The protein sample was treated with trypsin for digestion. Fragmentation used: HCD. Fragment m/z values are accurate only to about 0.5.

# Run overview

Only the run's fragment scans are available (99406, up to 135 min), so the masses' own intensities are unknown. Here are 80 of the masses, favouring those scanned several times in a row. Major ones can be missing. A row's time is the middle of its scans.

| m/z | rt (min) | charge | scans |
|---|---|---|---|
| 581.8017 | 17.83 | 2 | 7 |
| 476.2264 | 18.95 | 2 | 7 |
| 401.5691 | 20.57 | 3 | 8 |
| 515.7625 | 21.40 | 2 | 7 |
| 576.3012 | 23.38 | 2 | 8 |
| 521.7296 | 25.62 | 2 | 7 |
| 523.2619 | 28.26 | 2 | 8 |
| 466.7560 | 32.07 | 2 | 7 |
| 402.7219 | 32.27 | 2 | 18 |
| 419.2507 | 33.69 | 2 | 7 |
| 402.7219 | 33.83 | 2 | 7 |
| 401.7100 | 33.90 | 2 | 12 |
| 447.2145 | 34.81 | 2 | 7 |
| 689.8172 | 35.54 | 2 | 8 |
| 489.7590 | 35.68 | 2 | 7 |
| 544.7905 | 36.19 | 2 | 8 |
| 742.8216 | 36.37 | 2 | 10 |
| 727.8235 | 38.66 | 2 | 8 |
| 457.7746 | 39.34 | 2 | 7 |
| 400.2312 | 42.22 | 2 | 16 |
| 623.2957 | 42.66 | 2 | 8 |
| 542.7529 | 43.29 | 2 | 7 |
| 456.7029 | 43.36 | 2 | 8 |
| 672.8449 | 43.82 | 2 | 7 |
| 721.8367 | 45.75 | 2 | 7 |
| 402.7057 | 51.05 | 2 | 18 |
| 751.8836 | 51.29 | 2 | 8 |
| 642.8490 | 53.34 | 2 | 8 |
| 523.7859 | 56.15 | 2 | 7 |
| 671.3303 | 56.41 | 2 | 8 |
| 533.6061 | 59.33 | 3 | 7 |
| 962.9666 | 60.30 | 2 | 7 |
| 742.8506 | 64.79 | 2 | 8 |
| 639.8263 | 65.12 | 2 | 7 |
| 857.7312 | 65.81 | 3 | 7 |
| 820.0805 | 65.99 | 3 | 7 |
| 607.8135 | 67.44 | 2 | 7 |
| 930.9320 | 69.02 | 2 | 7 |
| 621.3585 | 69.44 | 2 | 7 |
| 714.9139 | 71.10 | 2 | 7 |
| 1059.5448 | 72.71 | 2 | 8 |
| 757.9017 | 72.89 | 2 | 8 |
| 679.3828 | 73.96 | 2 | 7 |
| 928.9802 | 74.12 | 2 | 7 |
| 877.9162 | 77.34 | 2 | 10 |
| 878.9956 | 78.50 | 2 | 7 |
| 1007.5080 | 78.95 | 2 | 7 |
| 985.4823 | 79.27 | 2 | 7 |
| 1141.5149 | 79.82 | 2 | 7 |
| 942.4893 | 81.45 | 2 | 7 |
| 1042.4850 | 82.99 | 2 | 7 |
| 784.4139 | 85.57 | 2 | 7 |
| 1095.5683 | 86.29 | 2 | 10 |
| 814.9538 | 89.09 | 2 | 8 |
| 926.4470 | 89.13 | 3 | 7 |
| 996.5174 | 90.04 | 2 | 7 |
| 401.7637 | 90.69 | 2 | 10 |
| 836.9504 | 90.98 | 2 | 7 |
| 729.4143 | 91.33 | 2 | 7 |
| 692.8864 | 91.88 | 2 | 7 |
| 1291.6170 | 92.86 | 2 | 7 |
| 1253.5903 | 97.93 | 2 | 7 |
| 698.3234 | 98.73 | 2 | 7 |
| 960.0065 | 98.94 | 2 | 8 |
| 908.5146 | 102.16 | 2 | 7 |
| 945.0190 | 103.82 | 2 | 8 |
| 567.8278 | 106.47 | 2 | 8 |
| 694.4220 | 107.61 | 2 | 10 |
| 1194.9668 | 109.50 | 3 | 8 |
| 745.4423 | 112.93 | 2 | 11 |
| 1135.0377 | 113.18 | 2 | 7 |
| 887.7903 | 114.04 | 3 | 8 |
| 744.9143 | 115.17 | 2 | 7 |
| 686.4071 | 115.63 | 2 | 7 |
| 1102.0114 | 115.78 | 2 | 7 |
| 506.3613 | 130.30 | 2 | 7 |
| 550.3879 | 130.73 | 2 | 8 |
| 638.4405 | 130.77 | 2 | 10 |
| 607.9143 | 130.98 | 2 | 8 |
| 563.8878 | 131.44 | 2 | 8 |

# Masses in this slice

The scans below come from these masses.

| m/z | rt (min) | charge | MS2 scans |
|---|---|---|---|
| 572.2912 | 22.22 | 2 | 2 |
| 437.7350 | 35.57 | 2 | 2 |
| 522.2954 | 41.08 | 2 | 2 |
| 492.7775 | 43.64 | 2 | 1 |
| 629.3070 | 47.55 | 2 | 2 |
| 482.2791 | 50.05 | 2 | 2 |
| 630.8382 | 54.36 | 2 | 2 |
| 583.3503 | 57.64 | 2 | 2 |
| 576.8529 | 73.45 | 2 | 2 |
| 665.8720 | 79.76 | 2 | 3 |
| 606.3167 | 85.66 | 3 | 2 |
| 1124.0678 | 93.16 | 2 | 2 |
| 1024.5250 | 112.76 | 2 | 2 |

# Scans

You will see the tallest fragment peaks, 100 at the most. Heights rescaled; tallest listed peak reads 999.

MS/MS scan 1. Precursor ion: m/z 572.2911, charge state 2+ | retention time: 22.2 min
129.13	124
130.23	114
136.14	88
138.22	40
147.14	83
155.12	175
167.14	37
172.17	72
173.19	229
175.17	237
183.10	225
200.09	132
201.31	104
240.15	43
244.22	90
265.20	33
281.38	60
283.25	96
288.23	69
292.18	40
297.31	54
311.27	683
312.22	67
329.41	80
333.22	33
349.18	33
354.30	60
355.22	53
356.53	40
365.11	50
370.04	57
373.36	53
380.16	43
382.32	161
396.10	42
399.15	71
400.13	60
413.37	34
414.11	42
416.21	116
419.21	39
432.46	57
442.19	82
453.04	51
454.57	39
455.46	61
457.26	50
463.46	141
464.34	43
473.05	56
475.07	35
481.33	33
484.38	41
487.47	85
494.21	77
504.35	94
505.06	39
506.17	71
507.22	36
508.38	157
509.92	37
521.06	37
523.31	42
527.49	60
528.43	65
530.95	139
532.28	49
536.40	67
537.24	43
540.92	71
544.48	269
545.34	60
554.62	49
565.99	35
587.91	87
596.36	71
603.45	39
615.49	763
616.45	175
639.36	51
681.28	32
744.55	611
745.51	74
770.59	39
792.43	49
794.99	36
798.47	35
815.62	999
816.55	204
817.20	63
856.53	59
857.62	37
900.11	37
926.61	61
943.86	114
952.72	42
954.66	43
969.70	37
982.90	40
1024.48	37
Sequences that fit:
  EAQAEAQQIR, probability 99%
Ions assigned: 173.19: a2, 175.17: y1, 183.10: b2-H2O, 288.23: y2, 311.27: b3-H2O, 329.41: b3, 382.32: b4-H2O, 416.21: y3, 463.46: y8-H2O++, 544.48: y4, 545.34: y4 iso1, 615.49: y5, 616.45: y5 iso1, 744.55: y6, 745.51: y6 iso1, 815.62: y7, 816.55: y7 iso1, 856.53: b8, 857.62: b8 iso1, 926.61: y8-NH3, 943.86: y8, 969.70: b9

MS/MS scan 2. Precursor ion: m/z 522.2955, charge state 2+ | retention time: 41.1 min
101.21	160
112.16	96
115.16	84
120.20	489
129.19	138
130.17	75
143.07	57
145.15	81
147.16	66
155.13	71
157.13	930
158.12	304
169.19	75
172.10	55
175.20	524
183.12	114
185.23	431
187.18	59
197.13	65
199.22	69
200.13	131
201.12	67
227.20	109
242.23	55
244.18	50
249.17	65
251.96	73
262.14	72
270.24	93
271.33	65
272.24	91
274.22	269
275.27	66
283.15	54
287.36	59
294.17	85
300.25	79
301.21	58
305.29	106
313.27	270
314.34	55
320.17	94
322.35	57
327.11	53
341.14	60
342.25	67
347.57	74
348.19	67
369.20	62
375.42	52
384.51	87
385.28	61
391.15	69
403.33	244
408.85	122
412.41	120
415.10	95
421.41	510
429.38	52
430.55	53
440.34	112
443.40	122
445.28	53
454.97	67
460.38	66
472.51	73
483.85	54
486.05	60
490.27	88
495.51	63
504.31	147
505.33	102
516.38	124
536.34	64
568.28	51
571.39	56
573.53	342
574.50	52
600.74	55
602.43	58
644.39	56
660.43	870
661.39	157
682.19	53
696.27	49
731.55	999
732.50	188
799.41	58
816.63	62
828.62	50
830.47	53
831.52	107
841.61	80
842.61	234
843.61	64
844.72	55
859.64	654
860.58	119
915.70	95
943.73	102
Sequences that fit:
  AIQASGIEVR, probability 99%
Ions assigned: 157.13: a2, 175.20: y1, 185.23: b2, 274.22: y2, 313.27: b3, 403.33: y3, 516.38: y4, 573.53: y5, 574.50: y5 iso1, 660.43: y6, 661.39: y6 iso1, 731.55: y7, 732.50: y7 iso1, 859.64: y8, 860.58: y8 iso1

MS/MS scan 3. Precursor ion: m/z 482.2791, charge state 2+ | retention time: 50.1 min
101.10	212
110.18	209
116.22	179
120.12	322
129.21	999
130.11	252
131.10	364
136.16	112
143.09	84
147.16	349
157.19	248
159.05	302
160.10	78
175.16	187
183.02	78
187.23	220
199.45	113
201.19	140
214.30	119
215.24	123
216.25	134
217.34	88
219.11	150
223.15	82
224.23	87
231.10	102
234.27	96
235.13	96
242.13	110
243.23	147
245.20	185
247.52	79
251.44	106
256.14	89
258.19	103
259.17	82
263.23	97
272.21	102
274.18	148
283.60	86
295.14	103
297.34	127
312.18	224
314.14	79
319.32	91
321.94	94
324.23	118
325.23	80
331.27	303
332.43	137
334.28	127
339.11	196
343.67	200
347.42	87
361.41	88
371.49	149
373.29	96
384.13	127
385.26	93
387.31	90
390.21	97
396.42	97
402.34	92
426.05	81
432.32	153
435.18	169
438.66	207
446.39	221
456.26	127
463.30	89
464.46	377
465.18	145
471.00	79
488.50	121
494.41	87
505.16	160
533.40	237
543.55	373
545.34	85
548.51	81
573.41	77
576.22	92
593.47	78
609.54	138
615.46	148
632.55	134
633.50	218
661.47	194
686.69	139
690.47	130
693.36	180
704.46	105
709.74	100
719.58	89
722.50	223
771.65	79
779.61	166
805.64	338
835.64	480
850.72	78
Sequences that fit:
  KLEFDALK, probability 99%
Ions assigned: 101.10: a1, 120.12: F immonium, 129.21: y1-H2O, 147.16: y1, 214.30: a2, 314.14: y3-NH3, 331.27: y3, 371.49: b3, 446.39: y4, 593.47: y5, 615.46: b5-H2O, 633.50: b5, 704.46: b6, 722.50: y6, 835.64: y7

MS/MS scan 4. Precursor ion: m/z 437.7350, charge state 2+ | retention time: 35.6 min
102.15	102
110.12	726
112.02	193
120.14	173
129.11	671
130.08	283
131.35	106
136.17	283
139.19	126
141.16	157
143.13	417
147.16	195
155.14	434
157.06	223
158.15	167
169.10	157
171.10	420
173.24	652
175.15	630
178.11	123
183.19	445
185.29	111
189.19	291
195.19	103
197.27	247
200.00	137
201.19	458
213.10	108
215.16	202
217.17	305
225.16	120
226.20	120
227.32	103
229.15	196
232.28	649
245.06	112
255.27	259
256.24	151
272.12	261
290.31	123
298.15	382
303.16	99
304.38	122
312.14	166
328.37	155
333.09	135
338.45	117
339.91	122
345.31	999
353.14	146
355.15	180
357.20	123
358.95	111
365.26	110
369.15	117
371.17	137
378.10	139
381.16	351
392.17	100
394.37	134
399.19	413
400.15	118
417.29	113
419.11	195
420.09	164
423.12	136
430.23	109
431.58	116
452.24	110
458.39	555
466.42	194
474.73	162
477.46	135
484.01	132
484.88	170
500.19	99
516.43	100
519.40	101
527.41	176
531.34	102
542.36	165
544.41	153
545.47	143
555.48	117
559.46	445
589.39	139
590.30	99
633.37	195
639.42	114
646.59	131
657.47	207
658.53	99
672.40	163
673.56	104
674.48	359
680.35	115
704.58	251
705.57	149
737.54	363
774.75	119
Sequences that fit:
  EADTLIGR, probability 99%
Ions assigned: 102.15: a1, 173.24: a2, 175.15: y1, 183.19: b2-H2O, 201.19: b2, 215.16: y2-NH3, 232.28: y2, 298.15: b3-H2O, 345.31: y3, 399.19: b4-H2O, 400.15: b4-H2O iso1, 417.29: b4, 458.39: y4, 559.46: y5, 657.47: y6-NH3, 658.53: y6-NH3 iso1, 674.48: y6

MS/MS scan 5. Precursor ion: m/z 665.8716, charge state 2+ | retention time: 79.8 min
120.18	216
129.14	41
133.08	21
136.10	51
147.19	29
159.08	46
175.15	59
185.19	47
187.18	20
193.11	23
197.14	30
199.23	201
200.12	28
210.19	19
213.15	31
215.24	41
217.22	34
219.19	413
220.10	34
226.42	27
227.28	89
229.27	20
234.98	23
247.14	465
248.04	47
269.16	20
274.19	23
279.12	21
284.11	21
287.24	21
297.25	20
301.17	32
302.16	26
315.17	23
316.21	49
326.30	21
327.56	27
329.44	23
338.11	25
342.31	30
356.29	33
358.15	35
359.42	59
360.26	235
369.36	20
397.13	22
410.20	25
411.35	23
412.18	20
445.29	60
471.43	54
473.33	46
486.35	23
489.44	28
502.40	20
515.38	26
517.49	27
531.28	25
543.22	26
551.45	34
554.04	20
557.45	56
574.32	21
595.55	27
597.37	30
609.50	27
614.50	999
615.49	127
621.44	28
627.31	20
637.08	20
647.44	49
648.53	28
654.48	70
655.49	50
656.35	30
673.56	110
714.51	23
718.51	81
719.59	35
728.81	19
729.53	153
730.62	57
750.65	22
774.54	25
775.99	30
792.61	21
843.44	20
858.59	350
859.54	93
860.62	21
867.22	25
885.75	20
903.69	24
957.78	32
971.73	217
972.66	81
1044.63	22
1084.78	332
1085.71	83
Sequences that fit:
  FVLIEDPGTIAR, probability 99%
Ions assigned: 175.15: y1, 219.19: a2, 247.14: b2, 359.42: y3, 360.26: b3, 473.33: b4, 517.49: y5, 614.50: y6, 615.49: y6 iso1, 729.53: y7, 730.62: y7 iso1, 858.59: y8, 859.54: y8 iso1, 971.73: y9, 1084.78: y10

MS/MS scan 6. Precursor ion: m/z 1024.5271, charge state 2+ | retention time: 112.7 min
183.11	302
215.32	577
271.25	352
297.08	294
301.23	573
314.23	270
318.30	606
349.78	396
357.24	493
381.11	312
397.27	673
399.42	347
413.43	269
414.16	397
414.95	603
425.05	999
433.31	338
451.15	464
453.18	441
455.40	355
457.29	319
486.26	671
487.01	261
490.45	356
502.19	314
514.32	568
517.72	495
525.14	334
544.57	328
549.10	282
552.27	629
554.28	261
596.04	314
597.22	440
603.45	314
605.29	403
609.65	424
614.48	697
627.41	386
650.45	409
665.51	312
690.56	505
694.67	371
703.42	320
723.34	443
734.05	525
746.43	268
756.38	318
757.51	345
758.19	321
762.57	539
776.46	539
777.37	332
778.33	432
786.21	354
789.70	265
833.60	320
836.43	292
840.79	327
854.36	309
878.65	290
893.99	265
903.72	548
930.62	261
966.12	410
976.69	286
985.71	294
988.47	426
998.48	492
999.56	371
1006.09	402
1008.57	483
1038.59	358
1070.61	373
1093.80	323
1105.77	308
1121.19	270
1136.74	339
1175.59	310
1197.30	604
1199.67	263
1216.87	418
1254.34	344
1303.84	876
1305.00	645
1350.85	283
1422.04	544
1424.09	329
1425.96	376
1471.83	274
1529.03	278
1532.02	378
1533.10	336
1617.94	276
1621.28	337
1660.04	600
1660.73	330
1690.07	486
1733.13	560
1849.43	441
Sequences that fit:
  AFVAGADISELAGLEGPFAGR, probability 90%
Ions assigned: 318.30: b3, 544.57: y11++, 614.48: b7-H2O, 903.72: y9, 1199.67: y12-NH3, 1216.87: y12, 1303.84: y13, 1305.00: y13 iso1, 1532.02: y15, 1533.10: y15 iso1, 1660.04: y17

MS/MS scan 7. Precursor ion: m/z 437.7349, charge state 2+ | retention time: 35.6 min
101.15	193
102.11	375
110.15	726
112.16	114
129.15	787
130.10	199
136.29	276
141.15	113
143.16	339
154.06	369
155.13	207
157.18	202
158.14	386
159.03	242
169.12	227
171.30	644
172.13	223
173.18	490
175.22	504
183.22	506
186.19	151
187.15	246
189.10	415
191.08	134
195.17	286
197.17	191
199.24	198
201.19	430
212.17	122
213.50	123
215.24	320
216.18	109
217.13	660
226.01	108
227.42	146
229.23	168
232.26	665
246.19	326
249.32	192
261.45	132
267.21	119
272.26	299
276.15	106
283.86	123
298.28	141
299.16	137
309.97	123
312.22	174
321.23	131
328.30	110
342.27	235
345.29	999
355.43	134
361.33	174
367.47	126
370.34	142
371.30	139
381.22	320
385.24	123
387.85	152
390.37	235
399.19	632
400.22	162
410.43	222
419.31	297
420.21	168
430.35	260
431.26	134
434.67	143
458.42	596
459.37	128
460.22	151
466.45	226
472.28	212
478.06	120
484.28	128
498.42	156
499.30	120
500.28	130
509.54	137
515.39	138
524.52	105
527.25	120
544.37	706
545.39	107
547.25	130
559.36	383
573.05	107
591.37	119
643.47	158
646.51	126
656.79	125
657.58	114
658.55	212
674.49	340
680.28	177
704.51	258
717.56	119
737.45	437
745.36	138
Same precursor as scan 4 and at about the same time. Shared peaks include that scan's b2, y1, y2, y3, y4, y5 and y6.
Sequences that fit:
  EADTLIGR, probability 99%
Ions assigned: 102.11: a1, 157.18: y1-H2O, 173.18: a2, 175.22: y1, 183.22: b2-H2O, 201.19: b2, 232.26: y2, 298.28: b3-H2O, 328.30: y3-NH3, 345.29: y3, 458.42: y4, 459.37: y4 iso1, 559.36: y5, 643.47: b6, 674.49: y6

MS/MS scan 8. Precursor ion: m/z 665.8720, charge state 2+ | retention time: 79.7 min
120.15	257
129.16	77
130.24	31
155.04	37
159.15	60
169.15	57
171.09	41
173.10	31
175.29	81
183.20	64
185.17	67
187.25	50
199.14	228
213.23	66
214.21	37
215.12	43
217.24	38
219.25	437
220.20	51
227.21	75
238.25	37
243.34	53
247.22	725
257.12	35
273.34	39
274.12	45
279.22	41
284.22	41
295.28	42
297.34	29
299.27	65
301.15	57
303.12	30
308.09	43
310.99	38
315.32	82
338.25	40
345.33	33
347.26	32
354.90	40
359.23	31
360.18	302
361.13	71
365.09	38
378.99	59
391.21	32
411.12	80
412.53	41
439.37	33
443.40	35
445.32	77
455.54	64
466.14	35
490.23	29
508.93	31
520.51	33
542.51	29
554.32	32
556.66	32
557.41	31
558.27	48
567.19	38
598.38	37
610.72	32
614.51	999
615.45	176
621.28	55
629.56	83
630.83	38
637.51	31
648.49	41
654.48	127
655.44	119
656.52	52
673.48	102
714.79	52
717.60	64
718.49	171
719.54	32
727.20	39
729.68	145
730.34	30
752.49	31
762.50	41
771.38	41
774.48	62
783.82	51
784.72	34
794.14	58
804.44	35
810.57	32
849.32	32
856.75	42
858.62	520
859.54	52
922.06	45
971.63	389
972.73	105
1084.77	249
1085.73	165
The same precursor as scan 5 and at about the same time. Recurring here: scan 5's b2, b3, y1, y6, y7, y8, y9 and y10.
Sequences that fit:
  FVLIEDPGTIAR, probability 99%
Ions assigned: 175.29: y1, 219.25: a2, 247.22: b2, 360.18: b3, 361.13: b3 iso1, 443.40: y4-NH3, 455.54: b4-H2O, 614.51: y6, 615.45: y6 iso1, 717.60: b6, 729.68: y7, 858.62: y8, 859.54: y8 iso1, 971.63: y9, 1084.77: y10

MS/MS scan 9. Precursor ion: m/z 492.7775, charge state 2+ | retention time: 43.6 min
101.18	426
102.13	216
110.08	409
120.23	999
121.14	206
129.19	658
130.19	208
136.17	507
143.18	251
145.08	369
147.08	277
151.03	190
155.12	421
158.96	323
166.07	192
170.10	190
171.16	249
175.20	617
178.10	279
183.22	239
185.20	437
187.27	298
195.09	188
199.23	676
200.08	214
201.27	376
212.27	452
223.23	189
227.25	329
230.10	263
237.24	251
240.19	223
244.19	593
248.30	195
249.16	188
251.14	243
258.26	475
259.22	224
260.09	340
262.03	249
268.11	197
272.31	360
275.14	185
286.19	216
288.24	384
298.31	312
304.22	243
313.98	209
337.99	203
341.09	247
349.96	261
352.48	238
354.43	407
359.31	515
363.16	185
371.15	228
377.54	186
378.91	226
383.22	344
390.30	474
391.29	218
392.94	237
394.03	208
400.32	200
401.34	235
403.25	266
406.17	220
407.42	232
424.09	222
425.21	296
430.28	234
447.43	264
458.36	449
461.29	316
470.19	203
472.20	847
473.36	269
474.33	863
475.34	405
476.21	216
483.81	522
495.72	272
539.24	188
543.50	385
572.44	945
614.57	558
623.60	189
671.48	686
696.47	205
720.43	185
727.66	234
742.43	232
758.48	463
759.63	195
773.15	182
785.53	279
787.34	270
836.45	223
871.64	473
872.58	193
Sequences that fit:
  QELAALSPR, probability 99%
Ions assigned: 101.18: a1, 175.20: y1, 230.10: a2, 240.19: b2-H2O, 258.26: b2, 272.31: y2, 359.31: y3, 371.15: b3, 425.21: b4-NH3, 472.20: y4, 473.36: y4 iso1, 483.81: p-H2O++, 543.50: y5, 614.57: y6, 696.47: b7-NH3, 727.66: y7

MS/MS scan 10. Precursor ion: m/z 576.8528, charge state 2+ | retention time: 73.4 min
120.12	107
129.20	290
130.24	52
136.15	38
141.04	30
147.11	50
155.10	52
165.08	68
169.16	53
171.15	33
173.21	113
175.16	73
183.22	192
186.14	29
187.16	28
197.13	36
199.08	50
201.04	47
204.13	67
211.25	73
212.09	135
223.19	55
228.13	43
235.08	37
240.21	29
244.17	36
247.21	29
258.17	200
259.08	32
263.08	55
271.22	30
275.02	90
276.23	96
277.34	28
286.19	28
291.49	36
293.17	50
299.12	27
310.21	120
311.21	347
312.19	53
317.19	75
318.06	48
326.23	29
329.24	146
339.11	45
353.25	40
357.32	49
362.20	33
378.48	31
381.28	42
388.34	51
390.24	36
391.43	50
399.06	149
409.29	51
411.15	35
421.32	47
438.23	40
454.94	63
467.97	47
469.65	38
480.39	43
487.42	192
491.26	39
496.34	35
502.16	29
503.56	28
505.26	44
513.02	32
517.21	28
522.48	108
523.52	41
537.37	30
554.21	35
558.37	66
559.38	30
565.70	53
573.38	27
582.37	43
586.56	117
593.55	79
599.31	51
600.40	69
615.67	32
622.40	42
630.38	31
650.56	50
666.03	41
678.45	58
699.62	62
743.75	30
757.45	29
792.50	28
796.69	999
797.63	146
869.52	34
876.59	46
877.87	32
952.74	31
Sequences that fit:
  EAGVPLVVLAGK, probability 99%
Ions assigned: 129.20: y1-H2O, 147.11: y1, 173.21: a2, 183.22: b2-H2O, 204.13: y2, 240.21: b3-H2O, 258.17: b3, 275.02: y3, 329.24: a4, 357.32: b4, 388.34: y4, 399.06: y8++, 487.42: y5, 586.56: y6, 699.62: y7, 796.69: y8, 797.63: y8 iso1, 952.74: y10

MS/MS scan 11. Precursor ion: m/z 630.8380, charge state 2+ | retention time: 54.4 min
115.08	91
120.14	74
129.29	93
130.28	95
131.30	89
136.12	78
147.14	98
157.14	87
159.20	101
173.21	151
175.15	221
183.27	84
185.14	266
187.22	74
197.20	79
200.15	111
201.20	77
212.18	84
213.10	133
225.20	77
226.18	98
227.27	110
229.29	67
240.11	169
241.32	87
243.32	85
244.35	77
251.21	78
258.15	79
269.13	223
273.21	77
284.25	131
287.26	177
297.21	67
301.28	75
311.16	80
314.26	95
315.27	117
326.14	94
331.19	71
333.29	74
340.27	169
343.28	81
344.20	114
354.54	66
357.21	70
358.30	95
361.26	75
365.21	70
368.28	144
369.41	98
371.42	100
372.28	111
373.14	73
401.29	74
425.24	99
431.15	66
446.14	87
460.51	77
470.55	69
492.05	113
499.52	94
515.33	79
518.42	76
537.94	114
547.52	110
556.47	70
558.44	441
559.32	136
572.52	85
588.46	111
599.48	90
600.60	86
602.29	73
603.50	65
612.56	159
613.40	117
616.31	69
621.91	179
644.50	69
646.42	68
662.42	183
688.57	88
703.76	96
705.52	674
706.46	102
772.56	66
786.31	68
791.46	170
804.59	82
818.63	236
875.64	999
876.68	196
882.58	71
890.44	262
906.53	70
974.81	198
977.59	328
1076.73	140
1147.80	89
Sequences that fit:
  LAVSVEDSEAIK, probability 99%
Ions assigned: 147.14: y1, 157.14: a2, 185.14: b2, 284.25: b3, 314.26: y3-NH3, 331.19: y3, 343.28: a4, 371.42: b4, 547.52: y5, 599.48: b6, 621.91: p-H2O++, 644.50: y6-H2O, 662.42: y6, 791.46: y7, 890.44: y8, 977.59: y9, 1076.73: y10, 1147.80: y11

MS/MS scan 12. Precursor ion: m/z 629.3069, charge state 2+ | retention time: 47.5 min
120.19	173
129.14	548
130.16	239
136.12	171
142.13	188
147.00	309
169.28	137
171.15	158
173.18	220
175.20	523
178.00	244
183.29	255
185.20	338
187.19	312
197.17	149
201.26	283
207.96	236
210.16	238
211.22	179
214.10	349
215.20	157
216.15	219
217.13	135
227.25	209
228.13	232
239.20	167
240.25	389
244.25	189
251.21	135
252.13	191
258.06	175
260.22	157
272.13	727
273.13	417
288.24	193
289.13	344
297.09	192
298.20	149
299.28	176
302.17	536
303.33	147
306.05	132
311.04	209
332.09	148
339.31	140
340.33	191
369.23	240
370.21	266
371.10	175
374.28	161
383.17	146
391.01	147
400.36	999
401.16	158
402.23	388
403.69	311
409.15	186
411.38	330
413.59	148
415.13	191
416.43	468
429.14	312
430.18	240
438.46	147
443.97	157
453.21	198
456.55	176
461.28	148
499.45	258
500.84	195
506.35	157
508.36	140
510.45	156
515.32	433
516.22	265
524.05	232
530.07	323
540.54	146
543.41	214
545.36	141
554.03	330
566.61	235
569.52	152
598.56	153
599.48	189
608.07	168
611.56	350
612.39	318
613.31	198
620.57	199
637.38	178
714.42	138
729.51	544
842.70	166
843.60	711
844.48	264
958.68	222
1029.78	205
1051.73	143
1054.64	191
Sequences that fit:
  GEDLNTLDPQR, probability 99%
Ions assigned: 175.20: y1, 187.19: b2, 302.17: b3, 303.33: y2, 400.36: y3, 515.32: y4, 620.57: p-H2O++, 729.51: y6, 843.60: y7, 844.48: y7 iso1, 1054.64: y9-NH3

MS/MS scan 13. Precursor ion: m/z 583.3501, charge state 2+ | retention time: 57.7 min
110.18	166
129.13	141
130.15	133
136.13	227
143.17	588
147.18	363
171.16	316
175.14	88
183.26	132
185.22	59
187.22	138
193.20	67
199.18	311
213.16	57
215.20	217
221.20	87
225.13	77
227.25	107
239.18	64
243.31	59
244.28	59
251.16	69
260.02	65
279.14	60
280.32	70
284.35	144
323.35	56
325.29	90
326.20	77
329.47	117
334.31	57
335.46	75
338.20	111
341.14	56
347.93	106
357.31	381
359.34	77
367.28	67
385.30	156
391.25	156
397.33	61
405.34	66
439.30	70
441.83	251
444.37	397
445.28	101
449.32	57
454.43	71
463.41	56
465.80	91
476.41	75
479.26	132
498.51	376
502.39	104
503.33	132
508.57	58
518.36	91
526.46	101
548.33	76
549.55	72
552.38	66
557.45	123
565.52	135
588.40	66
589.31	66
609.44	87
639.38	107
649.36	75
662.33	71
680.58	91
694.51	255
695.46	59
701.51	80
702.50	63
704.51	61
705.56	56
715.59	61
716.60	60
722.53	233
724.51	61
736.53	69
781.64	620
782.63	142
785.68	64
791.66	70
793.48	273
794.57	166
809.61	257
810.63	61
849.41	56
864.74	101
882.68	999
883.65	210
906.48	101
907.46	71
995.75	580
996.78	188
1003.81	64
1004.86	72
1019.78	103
Sequences that fit:
  GIITSHLSPLK, probability 99%
Ions assigned: 110.18: H immonium, 129.13: y1-H2O, 143.17: a2, 147.18: y1, 171.16: b2, 243.31: y2-NH3, 284.35: b3, 347.93: y6++, 357.31: y3, 367.28: b4-H2O, 385.30: b4, 441.83: y8++, 444.37: y4, 445.28: y4 iso1, 454.43: b5-H2O, 498.51: y9++, 557.45: y5, 609.44: b6, 694.51: y6, 695.46: y6 iso1, 704.51: b7-H2O, 722.53: b7, 781.64: y7, 782.63: y7 iso1, 809.61: b8, 810.63: b8 iso1, 882.68: y8, 883.65: y8 iso1, 906.48: b9, 907.46: b9 iso1, 995.75: y9, 996.78: y9 iso1, 1019.78: b10

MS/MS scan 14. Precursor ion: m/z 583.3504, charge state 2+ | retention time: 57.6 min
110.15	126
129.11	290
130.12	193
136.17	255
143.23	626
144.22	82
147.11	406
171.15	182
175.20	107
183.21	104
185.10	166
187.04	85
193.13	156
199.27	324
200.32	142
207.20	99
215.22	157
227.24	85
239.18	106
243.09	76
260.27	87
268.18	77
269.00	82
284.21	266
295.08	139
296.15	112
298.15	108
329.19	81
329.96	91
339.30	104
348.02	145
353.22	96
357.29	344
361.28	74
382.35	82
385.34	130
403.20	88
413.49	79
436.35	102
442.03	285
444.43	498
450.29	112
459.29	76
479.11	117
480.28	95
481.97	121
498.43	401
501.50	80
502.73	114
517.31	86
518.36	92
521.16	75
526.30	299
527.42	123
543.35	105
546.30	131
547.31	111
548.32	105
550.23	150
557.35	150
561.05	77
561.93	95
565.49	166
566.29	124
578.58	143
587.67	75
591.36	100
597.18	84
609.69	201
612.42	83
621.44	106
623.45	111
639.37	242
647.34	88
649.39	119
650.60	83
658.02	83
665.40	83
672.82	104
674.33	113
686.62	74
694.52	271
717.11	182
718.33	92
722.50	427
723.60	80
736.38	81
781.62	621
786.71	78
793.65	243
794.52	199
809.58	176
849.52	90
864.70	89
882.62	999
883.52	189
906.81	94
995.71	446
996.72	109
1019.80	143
The same precursor as scan 13 and at about the same time. The peaks in common include scan 13's y3, y4, y6, y7, y8, y8++, y9 and y9++.
Sequences that fit:
  GIITSHLSPLK, probability 99%
Ions assigned: 110.15: H immonium, 143.23: a2, 147.11: y1, 171.15: b2, 260.27: y2, 284.21: b3, 339.30: y3-H2O, 357.29: y3, 385.34: b4, 442.03: y8++, 444.43: y4, 498.43: y9++, 694.52: y6, 722.50: b7, 723.60: b7 iso1, 781.62: y7, 809.58: b8, 882.62: y8, 883.52: y8 iso1, 995.71: y9, 996.72: y9 iso1

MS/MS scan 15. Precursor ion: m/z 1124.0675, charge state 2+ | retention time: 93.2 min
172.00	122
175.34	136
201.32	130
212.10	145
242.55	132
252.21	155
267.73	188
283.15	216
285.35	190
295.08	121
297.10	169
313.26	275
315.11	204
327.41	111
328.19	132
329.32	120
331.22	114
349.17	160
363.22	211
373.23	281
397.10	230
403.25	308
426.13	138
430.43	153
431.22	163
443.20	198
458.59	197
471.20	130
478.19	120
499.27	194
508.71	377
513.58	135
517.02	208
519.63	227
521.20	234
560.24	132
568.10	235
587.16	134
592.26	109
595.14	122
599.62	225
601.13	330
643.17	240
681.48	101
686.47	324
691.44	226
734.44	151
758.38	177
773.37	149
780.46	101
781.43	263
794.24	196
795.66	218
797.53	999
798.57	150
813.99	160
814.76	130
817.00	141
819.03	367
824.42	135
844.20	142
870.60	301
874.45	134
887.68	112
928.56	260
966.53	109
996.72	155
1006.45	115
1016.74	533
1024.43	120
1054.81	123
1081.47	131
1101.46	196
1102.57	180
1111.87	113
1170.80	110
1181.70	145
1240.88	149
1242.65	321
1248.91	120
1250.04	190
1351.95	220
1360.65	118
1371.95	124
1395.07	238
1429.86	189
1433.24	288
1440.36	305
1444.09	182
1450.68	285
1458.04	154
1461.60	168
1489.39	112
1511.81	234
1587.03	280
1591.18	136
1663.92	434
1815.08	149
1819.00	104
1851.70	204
Sequences that fit:
  AAAAIEGGYFGDEVVPVEVPTR, probability 90%
Ions assigned: 175.34: y1, 285.35: b4, 373.23: y3, 499.27: a6, 601.13: y5, 780.46: y7-NH3, 797.53: y7, 798.57: y7 iso1, 1450.68: b15, 1663.92: y15

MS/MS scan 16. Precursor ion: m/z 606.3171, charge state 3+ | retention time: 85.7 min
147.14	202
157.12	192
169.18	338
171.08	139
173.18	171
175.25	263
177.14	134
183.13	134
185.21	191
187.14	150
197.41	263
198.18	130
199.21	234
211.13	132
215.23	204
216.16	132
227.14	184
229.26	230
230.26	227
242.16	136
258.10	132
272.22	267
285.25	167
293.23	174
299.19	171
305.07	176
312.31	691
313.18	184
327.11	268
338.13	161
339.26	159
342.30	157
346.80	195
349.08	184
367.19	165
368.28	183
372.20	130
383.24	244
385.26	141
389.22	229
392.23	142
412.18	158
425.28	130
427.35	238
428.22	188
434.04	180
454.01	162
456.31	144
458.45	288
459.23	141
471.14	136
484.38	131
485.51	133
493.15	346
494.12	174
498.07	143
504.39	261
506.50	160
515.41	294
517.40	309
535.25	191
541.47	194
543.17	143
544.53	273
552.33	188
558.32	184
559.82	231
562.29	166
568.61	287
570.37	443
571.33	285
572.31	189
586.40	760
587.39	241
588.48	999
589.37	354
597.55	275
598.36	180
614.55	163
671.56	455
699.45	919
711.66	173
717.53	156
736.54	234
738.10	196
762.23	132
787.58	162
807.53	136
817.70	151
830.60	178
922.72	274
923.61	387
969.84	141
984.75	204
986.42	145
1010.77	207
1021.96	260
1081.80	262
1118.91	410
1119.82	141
Sequences that fit:
  DRINSIPVDAMFSPVR, probability 95%
Ions assigned: 175.25: y1, 272.22: b2, 385.26: b3, 458.45: y4, 541.47: b10++, 586.40: b5, 587.39: b5 iso1, 588.48: y5-NH3, 589.37: y5-NH3 iso1, 671.56: b12-H2O++ or a6, 699.45: b6, 736.54: y6, 807.53: y7, 922.72: y8, 1010.77: b9, 1081.80: b10, 1118.91: y10, 1119.82: y10 iso1

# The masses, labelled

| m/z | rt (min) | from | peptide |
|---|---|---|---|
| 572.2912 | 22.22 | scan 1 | EAQAEAQQIR |
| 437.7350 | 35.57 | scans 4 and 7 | EADTLIGR |
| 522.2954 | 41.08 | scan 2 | AIQASGIEVR |
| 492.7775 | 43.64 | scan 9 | QELAALSPR |
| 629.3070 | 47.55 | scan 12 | GEDLNTLDPQR |
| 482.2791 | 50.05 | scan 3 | KLEFDALK |
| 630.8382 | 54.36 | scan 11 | LAVSVEDSEAIK |
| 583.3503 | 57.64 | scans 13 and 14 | GIITSHLSPLK |
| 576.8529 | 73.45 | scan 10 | EAGVPLVVLAGK |
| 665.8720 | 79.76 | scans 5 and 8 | FVLIEDPGTIAR |
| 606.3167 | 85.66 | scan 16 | DRINSIPVDAMFSPVR |
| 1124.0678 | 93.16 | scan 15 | AAAAIEGGYFGDEVVPVEVPTR |
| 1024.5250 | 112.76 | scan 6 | AFVAGADISELAGLEGPFAGR |